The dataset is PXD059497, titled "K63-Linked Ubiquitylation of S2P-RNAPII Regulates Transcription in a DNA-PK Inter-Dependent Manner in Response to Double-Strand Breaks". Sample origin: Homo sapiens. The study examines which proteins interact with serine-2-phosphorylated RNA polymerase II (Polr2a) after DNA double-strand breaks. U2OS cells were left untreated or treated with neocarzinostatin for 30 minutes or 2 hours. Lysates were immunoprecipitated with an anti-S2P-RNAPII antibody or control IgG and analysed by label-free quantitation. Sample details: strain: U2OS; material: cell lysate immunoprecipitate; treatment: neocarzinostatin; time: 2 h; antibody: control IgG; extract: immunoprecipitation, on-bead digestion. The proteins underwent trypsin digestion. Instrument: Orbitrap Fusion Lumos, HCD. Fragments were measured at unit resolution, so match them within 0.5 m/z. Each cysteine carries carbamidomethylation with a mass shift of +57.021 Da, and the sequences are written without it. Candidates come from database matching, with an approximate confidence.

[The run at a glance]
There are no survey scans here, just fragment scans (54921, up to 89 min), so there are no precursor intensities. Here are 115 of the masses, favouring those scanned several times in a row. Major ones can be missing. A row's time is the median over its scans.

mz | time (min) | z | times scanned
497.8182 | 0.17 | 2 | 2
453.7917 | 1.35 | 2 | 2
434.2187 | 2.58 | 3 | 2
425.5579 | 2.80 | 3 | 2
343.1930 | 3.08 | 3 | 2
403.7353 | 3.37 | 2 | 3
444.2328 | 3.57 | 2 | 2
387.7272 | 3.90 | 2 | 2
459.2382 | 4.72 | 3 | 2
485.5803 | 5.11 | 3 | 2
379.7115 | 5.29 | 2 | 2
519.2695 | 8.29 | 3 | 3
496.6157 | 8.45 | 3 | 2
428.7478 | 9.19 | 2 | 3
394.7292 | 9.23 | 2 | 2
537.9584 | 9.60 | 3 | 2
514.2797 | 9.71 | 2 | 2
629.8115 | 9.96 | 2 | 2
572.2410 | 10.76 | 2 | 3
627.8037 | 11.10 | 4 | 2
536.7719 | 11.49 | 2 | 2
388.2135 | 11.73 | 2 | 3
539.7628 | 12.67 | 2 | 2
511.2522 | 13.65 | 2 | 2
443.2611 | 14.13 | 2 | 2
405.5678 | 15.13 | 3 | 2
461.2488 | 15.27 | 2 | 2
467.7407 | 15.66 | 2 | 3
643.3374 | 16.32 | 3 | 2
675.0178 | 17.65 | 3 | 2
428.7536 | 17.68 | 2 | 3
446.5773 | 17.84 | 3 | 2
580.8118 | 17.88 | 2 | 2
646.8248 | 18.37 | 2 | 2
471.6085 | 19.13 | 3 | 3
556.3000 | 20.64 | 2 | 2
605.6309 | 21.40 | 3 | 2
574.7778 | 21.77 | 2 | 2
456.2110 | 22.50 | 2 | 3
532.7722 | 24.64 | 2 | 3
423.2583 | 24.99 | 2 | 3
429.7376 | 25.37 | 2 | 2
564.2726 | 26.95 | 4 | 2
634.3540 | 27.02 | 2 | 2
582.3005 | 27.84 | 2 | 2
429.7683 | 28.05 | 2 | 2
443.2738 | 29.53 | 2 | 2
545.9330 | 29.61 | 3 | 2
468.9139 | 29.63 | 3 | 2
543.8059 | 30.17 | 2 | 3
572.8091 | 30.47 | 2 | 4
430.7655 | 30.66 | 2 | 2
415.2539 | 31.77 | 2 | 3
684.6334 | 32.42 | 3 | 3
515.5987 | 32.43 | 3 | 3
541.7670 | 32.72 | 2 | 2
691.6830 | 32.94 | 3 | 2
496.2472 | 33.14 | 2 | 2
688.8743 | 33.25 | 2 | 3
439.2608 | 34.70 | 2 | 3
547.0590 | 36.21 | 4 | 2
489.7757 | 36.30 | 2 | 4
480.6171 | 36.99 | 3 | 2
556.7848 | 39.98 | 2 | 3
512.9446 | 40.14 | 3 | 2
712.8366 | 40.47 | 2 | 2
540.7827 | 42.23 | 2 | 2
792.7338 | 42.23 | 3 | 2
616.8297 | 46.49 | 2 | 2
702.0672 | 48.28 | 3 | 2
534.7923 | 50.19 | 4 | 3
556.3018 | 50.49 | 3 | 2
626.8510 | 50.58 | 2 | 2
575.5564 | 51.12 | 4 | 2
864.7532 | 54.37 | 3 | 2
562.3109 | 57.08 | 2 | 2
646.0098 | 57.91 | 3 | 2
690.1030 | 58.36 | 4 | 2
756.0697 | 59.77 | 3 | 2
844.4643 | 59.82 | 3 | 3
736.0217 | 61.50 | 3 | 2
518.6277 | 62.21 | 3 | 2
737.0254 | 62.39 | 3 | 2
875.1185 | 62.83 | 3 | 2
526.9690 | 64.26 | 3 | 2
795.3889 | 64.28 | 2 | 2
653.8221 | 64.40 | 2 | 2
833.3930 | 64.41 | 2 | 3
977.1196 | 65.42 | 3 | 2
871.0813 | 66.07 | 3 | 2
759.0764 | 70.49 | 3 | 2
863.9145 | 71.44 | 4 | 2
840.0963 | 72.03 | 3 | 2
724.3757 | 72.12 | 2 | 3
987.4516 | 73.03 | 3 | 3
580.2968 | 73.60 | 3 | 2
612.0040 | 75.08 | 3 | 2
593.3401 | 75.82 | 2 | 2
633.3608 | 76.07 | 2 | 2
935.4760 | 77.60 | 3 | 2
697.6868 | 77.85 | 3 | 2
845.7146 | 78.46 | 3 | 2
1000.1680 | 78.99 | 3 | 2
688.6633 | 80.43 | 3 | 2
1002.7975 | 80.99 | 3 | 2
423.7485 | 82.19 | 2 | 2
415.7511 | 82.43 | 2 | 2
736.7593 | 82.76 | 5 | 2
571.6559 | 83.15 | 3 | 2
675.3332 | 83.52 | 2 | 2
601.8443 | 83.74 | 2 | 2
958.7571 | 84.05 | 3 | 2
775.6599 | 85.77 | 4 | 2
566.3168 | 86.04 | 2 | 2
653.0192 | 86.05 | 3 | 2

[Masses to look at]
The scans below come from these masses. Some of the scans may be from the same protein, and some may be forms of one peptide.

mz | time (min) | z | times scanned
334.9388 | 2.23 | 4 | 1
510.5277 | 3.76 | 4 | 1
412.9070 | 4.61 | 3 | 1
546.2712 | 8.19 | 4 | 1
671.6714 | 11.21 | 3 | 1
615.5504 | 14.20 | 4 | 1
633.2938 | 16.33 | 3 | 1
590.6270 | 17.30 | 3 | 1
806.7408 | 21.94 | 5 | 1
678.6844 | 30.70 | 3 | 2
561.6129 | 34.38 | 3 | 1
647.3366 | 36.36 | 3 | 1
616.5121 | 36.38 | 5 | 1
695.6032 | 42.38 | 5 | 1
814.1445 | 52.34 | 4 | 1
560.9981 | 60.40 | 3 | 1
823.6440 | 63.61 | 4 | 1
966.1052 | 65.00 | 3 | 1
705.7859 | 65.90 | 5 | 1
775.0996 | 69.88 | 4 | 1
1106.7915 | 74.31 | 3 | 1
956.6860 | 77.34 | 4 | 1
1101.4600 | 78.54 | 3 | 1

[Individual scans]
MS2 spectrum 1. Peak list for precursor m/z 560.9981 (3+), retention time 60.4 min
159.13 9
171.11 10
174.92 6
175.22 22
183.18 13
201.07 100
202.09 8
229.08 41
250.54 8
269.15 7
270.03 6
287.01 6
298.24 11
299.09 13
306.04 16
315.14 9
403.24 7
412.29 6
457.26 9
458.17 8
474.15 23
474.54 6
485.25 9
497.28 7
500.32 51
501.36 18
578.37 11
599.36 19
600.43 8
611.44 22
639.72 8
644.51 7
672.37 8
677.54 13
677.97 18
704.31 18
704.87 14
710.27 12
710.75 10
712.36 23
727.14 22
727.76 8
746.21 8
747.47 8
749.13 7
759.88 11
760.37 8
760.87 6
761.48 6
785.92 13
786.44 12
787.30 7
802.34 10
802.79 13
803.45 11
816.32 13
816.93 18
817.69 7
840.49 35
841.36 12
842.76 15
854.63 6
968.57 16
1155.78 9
Best hit: DLVAQWKKLVPVER (confidence 99%)
Interpreted peaks: 159.13 imm W, 175.22 y1, 201.07 a2, 229.08 b2, 250.54 y4^2, 287.01 y2-NH3, 403.24 y3, 500.32 y4, 501.36 y4 iso1, 599.36 y5, 600.43 y5 iso1, 639.72 b11^2, 677.54 y11^2, 712.36 y6, 727.14 y12^2, 840.49 y7, 968.57 y8

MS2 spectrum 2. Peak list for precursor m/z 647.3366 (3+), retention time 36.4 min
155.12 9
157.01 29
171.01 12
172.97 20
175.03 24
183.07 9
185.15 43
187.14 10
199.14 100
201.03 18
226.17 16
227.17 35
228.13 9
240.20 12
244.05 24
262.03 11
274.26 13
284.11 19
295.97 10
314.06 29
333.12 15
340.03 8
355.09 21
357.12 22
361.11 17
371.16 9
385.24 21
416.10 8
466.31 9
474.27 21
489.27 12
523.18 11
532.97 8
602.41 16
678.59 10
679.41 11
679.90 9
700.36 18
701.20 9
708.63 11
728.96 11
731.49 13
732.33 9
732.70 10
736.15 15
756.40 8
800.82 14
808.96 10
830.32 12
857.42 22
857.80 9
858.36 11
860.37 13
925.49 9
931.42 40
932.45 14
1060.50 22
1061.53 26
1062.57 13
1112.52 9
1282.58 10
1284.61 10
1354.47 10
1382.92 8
Best hit: SPEAVGPELEAEEKLSVR (confidence 99%)
Interpreted peaks: 157.01 a2 or y1-H2O, 175.03 y1, 185.15 b2, 274.26 y2, 295.97 b3-H2O, 314.06 b3, 357.12 a4, 361.11 y3, 385.24 b4, 474.27 y4, 523.18 b6-H2O, 602.41 y5, 700.36 y12^2, 728.96 y13^2, 731.49 y6, 860.37 y7, 931.42 y8, 932.45 y8 iso1, 1060.50 y9, 1284.61 y11-H2O

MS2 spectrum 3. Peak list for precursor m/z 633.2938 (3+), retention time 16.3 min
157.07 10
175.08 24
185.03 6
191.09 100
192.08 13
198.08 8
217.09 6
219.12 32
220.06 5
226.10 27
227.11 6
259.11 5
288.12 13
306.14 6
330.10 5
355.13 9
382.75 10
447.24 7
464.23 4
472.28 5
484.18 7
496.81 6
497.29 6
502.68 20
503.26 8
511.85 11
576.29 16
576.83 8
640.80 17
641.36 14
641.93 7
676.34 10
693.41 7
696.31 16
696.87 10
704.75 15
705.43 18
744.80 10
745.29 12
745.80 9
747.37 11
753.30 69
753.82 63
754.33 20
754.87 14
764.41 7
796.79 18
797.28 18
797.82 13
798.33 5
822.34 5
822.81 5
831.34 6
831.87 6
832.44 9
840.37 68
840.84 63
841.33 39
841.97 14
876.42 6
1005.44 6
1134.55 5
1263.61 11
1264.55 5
Best hit: AFSSPQEEEEAGFTGRR (confidence 99%)
Interpreted peaks: 157.07 y1-H2O, 175.08 y1, 191.09 a2, 219.12 b2, 288.12 b3-H2O, 306.14 b3, 382.75 y7^2, 447.24 y8^2, 502.68 y13^3 or y9-H2O^2, 511.85 y9^2, 576.29 y10^2, 640.80 y11^2, 676.34 y6-NH3, 693.41 y6, 704.75 y12^2, 747.37 b7, 753.30 y13^2, 764.41 y7, 797.28 y14^2, 831.34 y15-H2O^2, 840.37 y15^2, 876.42 b8, 1005.44 b9, 1134.55 b10, 1263.61 y11-NH3, 1264.55 y11-NH3 iso1

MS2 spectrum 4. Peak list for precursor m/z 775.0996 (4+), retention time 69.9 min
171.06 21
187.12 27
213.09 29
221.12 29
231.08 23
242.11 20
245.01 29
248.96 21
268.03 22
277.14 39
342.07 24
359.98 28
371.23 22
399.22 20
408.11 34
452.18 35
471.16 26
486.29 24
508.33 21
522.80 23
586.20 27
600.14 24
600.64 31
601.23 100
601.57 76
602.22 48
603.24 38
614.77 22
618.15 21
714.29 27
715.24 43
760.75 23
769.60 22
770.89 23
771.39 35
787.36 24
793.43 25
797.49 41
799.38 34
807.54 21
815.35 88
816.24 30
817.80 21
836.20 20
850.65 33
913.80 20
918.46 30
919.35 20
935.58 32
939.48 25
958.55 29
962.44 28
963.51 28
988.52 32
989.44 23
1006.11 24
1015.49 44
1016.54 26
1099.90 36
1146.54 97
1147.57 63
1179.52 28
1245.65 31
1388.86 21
Best hit: RAEEDLTFEEDDEMAAVMGFSGFGSTKK (confidence 90%)
Interpreted peaks: 408.11 b7^2, 486.29 b4, 508.33 y10^2, 601.23 b5, 714.29 b6, 770.89 p-H2O^4, 787.36 a7, 793.43 y8-H2O, 815.35 b7, 816.24 b7 iso1, 939.48 y18^2, 958.55 y9, 962.44 b8, 1015.49 y10, 1016.54 y10 iso1, 1146.54 y11, 1147.57 y11 iso1, 1245.65 y12

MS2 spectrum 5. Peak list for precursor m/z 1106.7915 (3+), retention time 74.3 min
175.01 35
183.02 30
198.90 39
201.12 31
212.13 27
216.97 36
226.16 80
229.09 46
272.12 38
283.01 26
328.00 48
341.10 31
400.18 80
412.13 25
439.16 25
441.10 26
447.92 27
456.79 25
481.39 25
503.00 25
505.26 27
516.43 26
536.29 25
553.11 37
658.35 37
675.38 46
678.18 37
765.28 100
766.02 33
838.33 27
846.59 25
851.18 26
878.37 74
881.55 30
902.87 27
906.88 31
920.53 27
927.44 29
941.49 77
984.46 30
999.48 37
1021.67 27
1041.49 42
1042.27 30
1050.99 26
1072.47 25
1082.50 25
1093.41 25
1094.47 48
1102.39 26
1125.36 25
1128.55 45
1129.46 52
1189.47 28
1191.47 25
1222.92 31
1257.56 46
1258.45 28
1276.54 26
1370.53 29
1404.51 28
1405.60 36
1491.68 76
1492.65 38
Best hit: VEETDM[+15.9949]EDEFEQPTMSFESYLSYDQPR (confidence 95%)
Interpreted peaks: 175.01 y1, 201.12 a2, 229.09 b2, 272.12 y2, 400.18 y3, 441.10 b4-H2O, 678.18 y5, 765.28 y6, 878.37 y7, 1041.49 y8, 1094.47 b9, 1128.55 y9, 1257.56 y10, 1258.45 y10 iso1, 1370.53 b11, 1404.51 y11, 1491.68 y12, 1492.65 y12 iso1

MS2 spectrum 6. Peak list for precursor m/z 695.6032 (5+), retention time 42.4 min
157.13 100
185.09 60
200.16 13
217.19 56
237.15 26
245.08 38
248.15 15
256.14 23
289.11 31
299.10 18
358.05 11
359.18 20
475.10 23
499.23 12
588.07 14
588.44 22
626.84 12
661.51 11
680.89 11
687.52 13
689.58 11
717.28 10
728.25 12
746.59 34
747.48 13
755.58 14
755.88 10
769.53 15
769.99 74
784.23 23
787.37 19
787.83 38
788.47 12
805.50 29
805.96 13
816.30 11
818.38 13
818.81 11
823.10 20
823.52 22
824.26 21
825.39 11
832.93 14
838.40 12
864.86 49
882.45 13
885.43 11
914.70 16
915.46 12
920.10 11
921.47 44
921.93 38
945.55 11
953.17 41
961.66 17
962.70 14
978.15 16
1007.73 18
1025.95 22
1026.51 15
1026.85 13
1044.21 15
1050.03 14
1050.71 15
Best hit: not identified

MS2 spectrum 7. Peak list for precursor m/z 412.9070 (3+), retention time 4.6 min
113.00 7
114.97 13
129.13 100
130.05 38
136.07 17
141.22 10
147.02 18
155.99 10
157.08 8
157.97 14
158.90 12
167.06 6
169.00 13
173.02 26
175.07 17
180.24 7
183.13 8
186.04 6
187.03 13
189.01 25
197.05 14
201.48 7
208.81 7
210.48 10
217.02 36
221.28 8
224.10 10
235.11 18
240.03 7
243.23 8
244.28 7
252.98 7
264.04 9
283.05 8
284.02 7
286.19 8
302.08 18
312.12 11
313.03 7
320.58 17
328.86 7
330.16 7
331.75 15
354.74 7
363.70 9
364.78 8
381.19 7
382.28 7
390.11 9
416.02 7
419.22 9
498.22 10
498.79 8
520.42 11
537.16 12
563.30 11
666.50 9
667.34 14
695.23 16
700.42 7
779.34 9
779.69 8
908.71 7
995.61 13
Best hit: KLSELERPHK (confidence 99%)
Interpreted peaks: 129.13 y1-H2O, 147.02 y1, 217.02 y5-H2O^3, 224.10 b2-H2O, 286.19 b5^2 or b7^3, 312.12 b3-NH3, 381.19 y3, 390.11 y6^2, 498.22 y8^2, 537.16 y4, 700.42 b6, 779.34 y6, 995.61 y8

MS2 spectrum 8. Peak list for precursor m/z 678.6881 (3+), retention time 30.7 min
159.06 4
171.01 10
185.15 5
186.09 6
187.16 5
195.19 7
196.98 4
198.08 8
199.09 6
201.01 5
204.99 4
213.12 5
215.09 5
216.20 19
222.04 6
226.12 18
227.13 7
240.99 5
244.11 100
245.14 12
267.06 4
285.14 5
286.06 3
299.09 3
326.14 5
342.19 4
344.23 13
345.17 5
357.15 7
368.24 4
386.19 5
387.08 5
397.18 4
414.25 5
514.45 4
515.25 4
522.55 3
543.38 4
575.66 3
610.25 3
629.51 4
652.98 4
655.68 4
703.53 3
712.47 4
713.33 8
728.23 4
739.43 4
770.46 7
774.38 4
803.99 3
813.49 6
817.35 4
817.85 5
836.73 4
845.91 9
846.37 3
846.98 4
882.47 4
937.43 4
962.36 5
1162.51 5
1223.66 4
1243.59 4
Best hit: SKQGLDSFDTGKGAGDLLPK (confidence 90%)
Interpreted peaks: 198.08 b2-H2O, 216.20 b2, 226.12 y2-H2O, 244.11 y2, 326.14 b3-H2O, 344.23 b3, 514.45 b5, 629.51 b6, 703.53 y14^2, 713.33 y7, 770.46 y8, 845.91 y17^2

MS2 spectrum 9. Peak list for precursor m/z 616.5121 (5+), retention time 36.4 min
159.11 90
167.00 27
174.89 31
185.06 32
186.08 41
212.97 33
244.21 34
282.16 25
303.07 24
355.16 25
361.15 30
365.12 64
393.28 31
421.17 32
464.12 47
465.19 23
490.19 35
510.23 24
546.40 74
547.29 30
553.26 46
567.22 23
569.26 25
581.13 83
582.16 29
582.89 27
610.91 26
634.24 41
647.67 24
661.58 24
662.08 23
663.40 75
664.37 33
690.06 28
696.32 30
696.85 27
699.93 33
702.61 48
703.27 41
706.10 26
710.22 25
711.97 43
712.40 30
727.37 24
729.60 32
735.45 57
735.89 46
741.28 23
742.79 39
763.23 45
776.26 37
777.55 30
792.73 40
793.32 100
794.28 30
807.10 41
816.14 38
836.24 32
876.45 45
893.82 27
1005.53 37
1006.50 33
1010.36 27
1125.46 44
Best hit: unassigned

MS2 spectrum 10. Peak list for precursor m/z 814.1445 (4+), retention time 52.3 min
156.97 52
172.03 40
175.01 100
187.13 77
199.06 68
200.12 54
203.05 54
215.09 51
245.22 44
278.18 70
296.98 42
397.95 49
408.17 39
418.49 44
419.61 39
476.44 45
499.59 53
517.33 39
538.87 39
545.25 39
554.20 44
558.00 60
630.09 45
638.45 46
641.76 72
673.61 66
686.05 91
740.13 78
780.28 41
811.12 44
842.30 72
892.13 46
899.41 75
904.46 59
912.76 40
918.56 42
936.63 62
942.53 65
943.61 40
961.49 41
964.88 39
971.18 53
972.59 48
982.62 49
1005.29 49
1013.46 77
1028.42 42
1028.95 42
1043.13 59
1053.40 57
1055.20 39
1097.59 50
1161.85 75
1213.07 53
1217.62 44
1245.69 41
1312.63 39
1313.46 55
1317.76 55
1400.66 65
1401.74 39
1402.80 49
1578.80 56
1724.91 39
Best hit: no peptide assigned

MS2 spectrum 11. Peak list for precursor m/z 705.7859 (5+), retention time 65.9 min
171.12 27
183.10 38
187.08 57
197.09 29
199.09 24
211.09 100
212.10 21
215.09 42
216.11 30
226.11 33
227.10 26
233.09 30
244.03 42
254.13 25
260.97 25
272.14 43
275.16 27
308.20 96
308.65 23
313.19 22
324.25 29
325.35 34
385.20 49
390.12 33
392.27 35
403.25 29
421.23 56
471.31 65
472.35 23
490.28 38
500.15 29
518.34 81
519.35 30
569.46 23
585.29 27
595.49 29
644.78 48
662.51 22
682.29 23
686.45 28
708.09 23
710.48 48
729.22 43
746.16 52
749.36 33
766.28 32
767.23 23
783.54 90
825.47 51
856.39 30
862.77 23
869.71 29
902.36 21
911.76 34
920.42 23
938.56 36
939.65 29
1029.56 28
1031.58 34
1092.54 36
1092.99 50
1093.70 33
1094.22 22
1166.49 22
Best hit: TSTLPPLPLPPLLPGDDDMDSPKETLPSKPVKK isolated at M+1 (confidence 90%)
Interpreted peaks: 171.12 b2-H2O, 275.16 y2, 403.25 b4, 471.31 y4, 472.35 y4 iso1, 500.15 b5, 686.45 y6, 710.48 b7, 783.54 y7, 920.42 b9 or b18^2, 1092.99 y20^2

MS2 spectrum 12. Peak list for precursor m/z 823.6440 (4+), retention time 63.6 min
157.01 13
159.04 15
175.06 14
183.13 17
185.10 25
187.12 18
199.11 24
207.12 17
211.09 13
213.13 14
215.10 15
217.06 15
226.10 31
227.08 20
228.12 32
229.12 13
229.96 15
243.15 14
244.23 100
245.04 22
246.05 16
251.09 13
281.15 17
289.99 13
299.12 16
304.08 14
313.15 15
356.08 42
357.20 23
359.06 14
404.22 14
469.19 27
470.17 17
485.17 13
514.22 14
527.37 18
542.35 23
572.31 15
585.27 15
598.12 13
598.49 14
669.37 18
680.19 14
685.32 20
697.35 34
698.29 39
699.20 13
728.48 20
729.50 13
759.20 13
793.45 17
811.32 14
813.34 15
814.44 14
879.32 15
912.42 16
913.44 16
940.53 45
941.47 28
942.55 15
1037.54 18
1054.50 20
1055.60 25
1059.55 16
Best hit: VKPEELESFCEGGMLDSDTLNPDWKGIPK (confidence 90%)
Interpreted peaks: 159.04 imm W, 211.09 b2-NH3, 226.10 y2-H2O, 228.12 b2, 244.23 y2, 357.20 y3, 542.35 y5, 728.48 y6, 793.45 y14^2, 912.42 b8, 940.53 y8, 941.47 y8 iso1, 1054.50 y9, 1059.55 b9

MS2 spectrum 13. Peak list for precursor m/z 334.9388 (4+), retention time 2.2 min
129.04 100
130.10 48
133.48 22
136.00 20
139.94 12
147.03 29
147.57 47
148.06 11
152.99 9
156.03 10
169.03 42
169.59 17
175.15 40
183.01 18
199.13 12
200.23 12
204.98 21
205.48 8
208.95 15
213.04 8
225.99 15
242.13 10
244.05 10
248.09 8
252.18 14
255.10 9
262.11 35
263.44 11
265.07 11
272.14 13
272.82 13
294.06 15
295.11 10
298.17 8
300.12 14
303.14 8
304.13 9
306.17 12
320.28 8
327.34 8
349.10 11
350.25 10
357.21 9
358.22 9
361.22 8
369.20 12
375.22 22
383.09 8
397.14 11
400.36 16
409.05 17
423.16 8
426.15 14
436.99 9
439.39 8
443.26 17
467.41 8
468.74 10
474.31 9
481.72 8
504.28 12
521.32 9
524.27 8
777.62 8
Best hit: HRDPEKAKLDK (confidence 98%)
Interpreted peaks: 129.04 y1-H2O, 147.03 y1, 147.57 b2^2, 205.48 b3^2, 262.11 y2, 294.06 b2, 357.21 y3-H2O, 375.22 y3, 409.05 b3, 481.72 b8^2

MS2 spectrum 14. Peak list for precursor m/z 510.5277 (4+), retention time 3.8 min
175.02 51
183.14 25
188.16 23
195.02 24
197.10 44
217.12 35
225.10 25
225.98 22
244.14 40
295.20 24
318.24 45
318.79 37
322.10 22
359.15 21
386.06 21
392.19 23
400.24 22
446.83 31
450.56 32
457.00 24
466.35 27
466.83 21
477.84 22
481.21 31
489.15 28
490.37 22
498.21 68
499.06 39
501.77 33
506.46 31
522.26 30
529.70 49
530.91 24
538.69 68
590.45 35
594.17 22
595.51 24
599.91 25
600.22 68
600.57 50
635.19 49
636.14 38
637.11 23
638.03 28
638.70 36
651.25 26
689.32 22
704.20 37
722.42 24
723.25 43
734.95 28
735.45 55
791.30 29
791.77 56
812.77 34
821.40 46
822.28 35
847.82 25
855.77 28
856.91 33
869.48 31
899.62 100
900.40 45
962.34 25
Best hit: KLSELERPHKVSHGHER (confidence 99%)
Interpreted peaks: 175.02 y1, 225.10 b2-NH3, 466.35 y8-H2O^2, 498.21 y4, 600.22 y15^3, 635.19 y5, 722.42 y6, 734.95 y12^2, 791.77 y13^2, 821.40 y7, 855.77 y14^2, 899.62 y15^2

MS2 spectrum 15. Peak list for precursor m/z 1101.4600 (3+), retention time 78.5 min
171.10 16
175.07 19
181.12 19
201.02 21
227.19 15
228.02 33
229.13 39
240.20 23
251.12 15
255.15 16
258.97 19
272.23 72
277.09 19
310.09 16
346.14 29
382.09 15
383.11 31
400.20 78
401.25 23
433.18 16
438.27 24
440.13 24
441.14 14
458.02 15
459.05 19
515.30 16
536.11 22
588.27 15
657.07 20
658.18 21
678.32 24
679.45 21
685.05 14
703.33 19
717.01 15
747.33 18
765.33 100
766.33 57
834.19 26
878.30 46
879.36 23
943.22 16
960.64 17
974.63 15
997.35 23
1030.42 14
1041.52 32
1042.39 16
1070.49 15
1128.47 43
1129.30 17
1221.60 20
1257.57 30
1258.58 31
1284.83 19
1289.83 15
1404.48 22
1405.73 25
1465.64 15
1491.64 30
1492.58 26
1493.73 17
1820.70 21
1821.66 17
Against scan 5, the neutral mass is about 15.99 Da lighter. The peaks in common include scan 5's y5, y6, y7, y8, y9, y10, y11 and y12.
Best hit: VEETDMEDEFEQPTMSFESYLSYDQPR (confidence 98%)
Interpreted peaks: 175.07 y1, 201.02 a2 or y3^2, 229.13 b2, 255.15 y2-NH3, 272.23 y2, 383.11 y6^2, 400.20 y3, 401.25 y3 iso1, 459.05 b4, 515.30 y4, 678.32 y5, 747.33 y6-H2O, 765.33 y6, 766.33 y6 iso1, 834.19 b7, 878.30 y7, 879.36 y7 iso1, 1030.42 y17-H2O^2, 1041.52 y8, 1042.39 y8 iso1, 1128.47 y9, 1129.30 y9 iso1, 1257.57 y10, 1404.48 y11, 1491.64 y12, 1492.58 y12 iso1, 1820.70 y15, 1821.66 y15 iso1

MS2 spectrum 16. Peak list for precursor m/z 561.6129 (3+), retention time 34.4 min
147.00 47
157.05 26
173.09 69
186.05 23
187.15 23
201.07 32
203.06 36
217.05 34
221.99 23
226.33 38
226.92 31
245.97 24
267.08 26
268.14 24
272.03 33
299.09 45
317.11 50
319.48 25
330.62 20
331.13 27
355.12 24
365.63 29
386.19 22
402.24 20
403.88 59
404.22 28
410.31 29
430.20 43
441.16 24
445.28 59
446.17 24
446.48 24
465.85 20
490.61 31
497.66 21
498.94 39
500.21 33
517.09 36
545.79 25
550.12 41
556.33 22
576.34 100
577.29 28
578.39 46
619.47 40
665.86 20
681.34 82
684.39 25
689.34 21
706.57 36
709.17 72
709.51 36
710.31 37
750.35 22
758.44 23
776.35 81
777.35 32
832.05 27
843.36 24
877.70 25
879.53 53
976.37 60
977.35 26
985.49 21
Best hit: MYREEPTSIMNAIK (confidence 99%)
Interpreted peaks: 147.00 y1, 226.33 b3^2, 267.08 a2, 331.13 y3, 355.12 b5^2, 403.88 b6^2, 445.28 y4, 446.17 y4 iso1, 497.66 b8^2, 576.34 y5, 577.29 y5 iso1, 689.34 y6, 709.17 b5, 776.35 y7 or y13^2

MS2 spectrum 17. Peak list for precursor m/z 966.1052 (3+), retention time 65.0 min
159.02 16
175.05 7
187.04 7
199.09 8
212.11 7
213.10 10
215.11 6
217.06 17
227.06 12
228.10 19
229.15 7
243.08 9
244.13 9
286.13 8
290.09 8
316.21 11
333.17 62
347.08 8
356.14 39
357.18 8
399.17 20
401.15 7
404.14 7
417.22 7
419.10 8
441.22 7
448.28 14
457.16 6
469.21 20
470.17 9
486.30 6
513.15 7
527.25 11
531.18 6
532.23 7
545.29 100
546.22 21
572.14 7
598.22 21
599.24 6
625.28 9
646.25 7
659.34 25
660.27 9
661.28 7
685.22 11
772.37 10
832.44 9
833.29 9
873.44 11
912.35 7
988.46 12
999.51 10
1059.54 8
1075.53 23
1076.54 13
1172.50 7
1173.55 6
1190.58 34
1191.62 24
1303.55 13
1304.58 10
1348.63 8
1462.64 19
Relative to scan 12, this peptide measures about 395.25 Da lighter. Recurring here: that scan's b8 and b9. Shifted by that mass: scan 12's y6 to 333.17 (y2 here), y8 to 545.29 (y4 here), y9 to 659.34 (y5 here).
Best hit: VKPEELESFCEGGMLDSDTLNPDWK (confidence 99%)
Interpreted peaks: 159.02 imm W, 228.10 b2 or b4^2, 316.21 y2-NH3, 333.17 y2, 448.28 y3, 527.25 y4-H2O, 545.29 y4, 546.22 y4 iso1, 659.34 y5, 660.27 y5 iso1, 772.37 y6, 873.44 y7, 912.35 b8, 988.46 y8, 1059.54 b9, 1075.53 y9, 1076.54 y9 iso1, 1172.50 y10-H2O, 1190.58 y10, 1191.62 y10 iso1, 1303.55 y11, 1304.58 y11 iso1, 1348.63 b11, 1462.64 b13

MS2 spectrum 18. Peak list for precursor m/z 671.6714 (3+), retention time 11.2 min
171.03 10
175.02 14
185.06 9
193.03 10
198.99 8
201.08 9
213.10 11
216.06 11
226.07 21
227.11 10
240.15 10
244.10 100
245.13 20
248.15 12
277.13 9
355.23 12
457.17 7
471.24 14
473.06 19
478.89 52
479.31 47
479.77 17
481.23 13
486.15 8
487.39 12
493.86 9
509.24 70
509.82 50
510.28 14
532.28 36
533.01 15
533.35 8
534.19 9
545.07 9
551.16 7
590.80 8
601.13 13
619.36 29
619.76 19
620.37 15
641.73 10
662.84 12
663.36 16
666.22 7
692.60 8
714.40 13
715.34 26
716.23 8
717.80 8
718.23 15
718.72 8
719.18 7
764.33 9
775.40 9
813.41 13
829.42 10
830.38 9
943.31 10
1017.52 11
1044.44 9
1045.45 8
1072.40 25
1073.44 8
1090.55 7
Best hit: SRENNNNNEKVLDLEPK (confidence 99%)
Interpreted peaks: 216.06 a2, 226.07 b2-H2O or y2-H2O, 244.10 y2 or b2, 471.24 y8^2, 486.15 y4, 509.82 y13^3 or b13^3, 590.80 y15^3 or b15^3, 714.40 y6, 715.34 b6, 716.23 b6 iso1, 764.33 b13^2 or y13^2, 813.41 y7, 829.42 b7, 943.31 b8, 1072.40 b9, 1073.44 b9 iso1

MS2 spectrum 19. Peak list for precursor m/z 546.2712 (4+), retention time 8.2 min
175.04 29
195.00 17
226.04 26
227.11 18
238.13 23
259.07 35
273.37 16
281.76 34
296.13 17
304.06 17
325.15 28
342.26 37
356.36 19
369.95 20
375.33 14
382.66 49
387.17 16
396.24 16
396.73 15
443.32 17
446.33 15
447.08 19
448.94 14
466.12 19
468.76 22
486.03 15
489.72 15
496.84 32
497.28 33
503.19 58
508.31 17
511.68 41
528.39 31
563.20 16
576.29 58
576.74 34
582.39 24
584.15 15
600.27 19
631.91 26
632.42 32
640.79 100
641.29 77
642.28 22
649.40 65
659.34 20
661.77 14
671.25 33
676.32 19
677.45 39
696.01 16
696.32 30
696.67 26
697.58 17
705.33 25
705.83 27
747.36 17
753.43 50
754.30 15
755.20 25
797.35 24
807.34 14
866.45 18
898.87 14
Relative to scan 3, the neutral mass is about 284.20 Da heavier. Shared peaks include that scan's y1, y7^2, y9^2, y10^2, y11^2 and y13^2. Moved by the same mass: that scan's b2 to 503.19 (b4 here).
Best hit: RKAFSSPQEEEEAGFTGRR (confidence 99%)
Interpreted peaks: 175.04 y1, 356.36 b3, 382.66 y7^2, 497.28 b13^3, 503.19 b4, 511.68 y9^2, 576.29 y10^2, 640.79 y11^2, 659.34 b6-H2O, 676.32 y6-NH3 or y18^3, 677.45 b6, 747.36 y7-NH3, 753.43 y13^2

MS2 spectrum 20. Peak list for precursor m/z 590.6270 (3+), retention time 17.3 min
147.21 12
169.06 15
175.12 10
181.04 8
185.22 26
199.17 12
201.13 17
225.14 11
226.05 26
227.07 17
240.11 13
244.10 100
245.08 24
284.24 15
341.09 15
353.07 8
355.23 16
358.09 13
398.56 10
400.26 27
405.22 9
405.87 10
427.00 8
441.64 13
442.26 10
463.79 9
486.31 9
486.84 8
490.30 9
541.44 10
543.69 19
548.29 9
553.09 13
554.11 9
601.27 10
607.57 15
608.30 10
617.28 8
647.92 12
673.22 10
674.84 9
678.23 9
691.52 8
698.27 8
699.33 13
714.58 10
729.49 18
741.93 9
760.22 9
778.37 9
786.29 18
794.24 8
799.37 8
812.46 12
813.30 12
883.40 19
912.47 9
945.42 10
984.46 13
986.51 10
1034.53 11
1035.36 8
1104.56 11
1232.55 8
Best hit: ENNNNNEKVLDLEPK (confidence 99%)
Interpreted peaks: 147.21 y1, 226.05 b2-H2O or y2-H2O, 244.10 y2 or b2, 341.09 b3-NH3, 358.09 b3, 486.31 y4, 601.27 y5, 699.33 b12^2, 812.46 b14^2, 813.30 y7

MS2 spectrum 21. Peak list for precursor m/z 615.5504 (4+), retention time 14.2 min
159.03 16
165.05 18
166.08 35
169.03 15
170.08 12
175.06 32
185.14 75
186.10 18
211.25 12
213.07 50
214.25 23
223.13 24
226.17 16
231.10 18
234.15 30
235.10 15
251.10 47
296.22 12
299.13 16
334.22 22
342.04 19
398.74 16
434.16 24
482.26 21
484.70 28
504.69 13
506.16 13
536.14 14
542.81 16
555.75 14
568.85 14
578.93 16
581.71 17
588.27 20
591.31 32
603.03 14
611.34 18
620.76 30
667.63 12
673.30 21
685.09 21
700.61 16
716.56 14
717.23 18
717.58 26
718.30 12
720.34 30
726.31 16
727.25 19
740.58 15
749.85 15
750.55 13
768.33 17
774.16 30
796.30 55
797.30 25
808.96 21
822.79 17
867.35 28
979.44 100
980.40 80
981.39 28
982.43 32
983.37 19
Best hit: LVPVERNAEPDEQDFEKSNSR (confidence 99%)
Interpreted peaks: 175.06 y1, 185.14 a2, 213.07 b2, 296.22 y5^2, 434.16 y7^2, 504.69 b9^2, 555.75 y9^2, 591.31 y5, 620.76 y10^2, 720.34 y6, 726.31 y12^2, 867.35 y7, 982.43 y8, 983.37 y8 iso1

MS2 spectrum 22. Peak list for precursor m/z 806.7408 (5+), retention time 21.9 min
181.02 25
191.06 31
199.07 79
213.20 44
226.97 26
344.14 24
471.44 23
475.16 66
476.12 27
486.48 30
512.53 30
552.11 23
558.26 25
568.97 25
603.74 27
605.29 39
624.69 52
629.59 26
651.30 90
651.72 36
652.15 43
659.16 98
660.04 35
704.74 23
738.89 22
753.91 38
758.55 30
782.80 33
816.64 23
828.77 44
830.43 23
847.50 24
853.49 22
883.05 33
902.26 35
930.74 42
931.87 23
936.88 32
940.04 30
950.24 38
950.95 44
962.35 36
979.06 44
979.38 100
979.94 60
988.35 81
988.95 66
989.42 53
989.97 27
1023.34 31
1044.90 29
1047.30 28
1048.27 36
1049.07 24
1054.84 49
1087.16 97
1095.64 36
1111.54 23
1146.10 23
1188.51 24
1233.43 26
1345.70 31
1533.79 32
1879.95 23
Best hit: MSPTYSSDPESSDYGHVQSPPSCTSPHQMYVDHYR (confidence 90%)
Interpreted peaks: 191.06 a2, 475.16 y3, 476.12 y3 iso1, 552.11 a5, 624.69 y9^2, 847.50 y13^2, 883.05 y22^3, 950.24 y24^3, 979.38 y25^3, 1095.64 y18^2, 1111.54 y8, 1345.70 y10, 1533.79 y12

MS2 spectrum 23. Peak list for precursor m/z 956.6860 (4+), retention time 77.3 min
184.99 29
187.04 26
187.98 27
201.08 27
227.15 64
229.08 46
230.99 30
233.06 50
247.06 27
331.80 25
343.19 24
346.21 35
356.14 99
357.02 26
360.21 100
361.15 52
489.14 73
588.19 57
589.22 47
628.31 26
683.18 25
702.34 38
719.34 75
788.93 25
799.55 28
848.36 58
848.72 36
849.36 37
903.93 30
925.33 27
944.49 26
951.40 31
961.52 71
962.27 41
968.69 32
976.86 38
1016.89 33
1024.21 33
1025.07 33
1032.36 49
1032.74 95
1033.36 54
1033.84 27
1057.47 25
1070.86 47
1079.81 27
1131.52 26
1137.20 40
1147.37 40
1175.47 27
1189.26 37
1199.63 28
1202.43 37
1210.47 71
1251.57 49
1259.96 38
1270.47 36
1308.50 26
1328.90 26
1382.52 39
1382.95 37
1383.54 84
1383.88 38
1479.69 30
Best hit: MEEETEVRESEKQQDSQPEEVMDVLEMVENVK (confidence 90%)
Interpreted peaks: 233.06 a2, 343.19 y3-NH3, 360.21 y3, 489.14 y4, 719.34 y6, 848.36 y7, 925.33 b15^2, 944.49 y8-NH3, 961.52 y8, 968.69 b16^2, 1032.74 b17^2, 1079.81 b27^3, 1175.47 y10, 1202.43 b10-H2O, 1210.47 b20^2, 1259.96 b21^2, 1382.52 b23^2

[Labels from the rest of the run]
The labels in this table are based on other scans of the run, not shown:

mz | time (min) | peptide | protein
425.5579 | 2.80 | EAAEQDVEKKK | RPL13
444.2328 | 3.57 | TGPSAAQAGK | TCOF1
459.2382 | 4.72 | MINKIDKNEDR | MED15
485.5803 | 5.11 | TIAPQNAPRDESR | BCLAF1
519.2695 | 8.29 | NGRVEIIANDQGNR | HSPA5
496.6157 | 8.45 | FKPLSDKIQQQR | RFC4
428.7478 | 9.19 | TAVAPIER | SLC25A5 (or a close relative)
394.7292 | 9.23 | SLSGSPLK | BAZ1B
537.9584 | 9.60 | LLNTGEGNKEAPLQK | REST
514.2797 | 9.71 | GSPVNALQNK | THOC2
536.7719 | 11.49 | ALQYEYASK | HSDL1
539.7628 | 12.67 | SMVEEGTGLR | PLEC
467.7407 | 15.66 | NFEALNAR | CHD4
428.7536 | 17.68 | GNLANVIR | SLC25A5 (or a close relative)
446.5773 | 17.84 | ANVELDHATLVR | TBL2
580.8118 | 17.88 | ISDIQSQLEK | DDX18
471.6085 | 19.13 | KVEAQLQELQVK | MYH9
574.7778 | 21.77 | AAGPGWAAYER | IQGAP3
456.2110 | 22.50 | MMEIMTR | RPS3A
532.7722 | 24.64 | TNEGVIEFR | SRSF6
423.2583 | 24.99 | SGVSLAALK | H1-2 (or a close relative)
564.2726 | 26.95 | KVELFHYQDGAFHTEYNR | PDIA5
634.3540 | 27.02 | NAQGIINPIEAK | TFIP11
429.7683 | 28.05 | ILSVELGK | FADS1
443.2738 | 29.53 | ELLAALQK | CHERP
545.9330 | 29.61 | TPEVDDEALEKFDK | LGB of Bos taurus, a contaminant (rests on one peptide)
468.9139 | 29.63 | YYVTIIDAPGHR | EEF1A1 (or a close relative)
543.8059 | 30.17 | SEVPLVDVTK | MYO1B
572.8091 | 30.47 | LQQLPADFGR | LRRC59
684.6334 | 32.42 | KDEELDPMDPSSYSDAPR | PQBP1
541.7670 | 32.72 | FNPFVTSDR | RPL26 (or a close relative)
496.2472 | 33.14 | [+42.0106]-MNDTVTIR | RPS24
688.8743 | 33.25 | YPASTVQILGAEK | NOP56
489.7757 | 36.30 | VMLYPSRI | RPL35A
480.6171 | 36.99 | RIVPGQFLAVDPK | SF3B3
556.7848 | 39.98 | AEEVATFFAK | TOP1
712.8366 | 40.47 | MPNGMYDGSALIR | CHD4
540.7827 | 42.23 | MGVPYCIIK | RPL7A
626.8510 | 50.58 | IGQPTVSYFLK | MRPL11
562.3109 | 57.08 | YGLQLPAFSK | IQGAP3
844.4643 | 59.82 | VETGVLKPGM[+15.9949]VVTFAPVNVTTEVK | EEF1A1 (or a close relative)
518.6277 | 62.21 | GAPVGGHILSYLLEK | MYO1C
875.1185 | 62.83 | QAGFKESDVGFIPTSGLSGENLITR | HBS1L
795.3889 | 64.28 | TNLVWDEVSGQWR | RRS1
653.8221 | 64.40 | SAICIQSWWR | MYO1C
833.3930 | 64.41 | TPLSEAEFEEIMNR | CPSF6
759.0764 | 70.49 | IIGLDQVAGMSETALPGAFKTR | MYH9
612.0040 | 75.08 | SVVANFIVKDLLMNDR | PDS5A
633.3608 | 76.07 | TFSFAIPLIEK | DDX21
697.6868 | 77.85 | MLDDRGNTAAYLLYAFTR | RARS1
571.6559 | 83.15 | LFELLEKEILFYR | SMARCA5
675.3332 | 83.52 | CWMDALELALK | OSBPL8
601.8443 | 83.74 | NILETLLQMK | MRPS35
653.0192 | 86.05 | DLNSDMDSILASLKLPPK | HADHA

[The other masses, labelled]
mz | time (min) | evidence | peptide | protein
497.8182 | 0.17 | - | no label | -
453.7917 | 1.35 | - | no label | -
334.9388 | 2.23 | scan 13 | HRDPEKAKLDK | ELOA
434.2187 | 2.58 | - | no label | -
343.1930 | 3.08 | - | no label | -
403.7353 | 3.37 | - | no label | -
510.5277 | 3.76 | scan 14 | KLSELERPHKVSHGHER | ELOA
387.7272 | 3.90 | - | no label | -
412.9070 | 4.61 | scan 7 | KLSELERPHK | ELOA
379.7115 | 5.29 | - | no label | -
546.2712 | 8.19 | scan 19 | RKAFSSPQEEEEAGFTGRR | ELOA
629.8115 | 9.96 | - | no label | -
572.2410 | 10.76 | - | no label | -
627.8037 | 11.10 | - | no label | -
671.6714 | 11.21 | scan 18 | SRENNNNNEKVLDLEPK | COIL
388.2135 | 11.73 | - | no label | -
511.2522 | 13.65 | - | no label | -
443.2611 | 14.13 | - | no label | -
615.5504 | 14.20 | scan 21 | LVPVERNAEPDEQDFEKSNSR | ELOA
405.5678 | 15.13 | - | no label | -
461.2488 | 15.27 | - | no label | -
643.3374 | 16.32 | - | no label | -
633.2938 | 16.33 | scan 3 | AFSSPQEEEEAGFTGRR | ELOA
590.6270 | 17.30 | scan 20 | ENNNNNEKVLDLEPK | COIL
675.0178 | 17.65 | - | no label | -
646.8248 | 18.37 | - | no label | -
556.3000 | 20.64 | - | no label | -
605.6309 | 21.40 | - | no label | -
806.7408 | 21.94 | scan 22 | MSPTYSSDPESSDYGHVQSPPSCTSPHQMYVDHYR | ELOA
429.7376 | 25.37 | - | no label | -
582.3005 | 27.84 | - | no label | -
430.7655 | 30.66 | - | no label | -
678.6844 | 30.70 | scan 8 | SKQGLDSFDTGKGAGDLLPK | ELOA
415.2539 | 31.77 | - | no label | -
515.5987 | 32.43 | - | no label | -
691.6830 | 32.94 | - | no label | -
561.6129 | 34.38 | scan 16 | MYREEPTSIMNAIK | PWWP2A
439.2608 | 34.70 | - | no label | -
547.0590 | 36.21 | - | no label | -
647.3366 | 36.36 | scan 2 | SPEAVGPELEAEEKLSVR | PWWP2A
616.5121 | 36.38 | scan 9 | no label | -
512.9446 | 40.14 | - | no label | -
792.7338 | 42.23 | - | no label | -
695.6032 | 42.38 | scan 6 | no label | -
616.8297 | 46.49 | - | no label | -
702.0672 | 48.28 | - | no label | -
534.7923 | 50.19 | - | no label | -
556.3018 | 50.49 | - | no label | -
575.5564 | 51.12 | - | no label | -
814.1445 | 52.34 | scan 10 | no label | -
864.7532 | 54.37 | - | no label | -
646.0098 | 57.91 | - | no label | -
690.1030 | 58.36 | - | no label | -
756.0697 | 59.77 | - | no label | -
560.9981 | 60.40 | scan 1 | DLVAQWKKLVPVER | ELOA
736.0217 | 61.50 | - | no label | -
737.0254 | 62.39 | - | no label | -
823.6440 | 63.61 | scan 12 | VKPEELESFCEGGMLDSDTLNPDWKGIPK | SCAF4
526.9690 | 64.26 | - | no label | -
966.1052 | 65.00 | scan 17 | VKPEELESFCEGGMLDSDTLNPDWK | SCAF4
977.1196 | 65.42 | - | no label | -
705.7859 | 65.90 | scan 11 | TSTLPPLPLPPLLPGDDDMDSPKETLPSKPVKK isolated at M+1 | CDK12
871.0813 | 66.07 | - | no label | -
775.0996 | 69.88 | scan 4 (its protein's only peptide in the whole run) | RAEEDLTFEEDDEMAAVMGFSGFGSTKK | ZMAT2 (rests on one peptide)
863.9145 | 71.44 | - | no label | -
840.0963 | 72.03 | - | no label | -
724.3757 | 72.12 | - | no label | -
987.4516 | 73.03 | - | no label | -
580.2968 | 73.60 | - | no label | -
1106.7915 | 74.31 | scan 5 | VEETDM[+15.9949]EDEFEQPTMSFESYLSYDQPR | ELOA
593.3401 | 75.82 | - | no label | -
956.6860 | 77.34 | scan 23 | MEEETEVRESEKQQDSQPEEVMDVLEMVENVK | PNN
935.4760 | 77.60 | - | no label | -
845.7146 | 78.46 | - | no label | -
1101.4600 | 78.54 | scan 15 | VEETDMEDEFEQPTMSFESYLSYDQPR | ELOA
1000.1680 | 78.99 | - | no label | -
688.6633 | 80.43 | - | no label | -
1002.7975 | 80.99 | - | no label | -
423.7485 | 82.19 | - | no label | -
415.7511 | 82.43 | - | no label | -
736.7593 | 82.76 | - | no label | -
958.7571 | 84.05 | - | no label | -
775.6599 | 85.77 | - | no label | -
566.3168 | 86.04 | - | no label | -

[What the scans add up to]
- Scans 1, 3, 5, 7, 8, 13, 14, 15, 19, 21 and 22: 10 peptides of Elongin-A (ELOA, Q14241). These scans cover residues 67-95, 135-151, 161-195, 330-360, 391-417 and 511-529 of its 772 residues.
- Scans 2 and 16: 2 peptides of PWWP domain-containing protein 2A (PWWP2A, Q96N64). These scans cover residues 81-98 and 301-314 of its 755 residues.
- Scans 12 and 17: 2 peptides of SR-related and CTD-associated factor 4 (SCAF4, O95104). These scans cover residues 607-635 of its 1147 residues.
- Scans 18 and 20: 2 peptides of Coilin (COIL, P38432). These scans cover residues 135-151 of its 576 residues.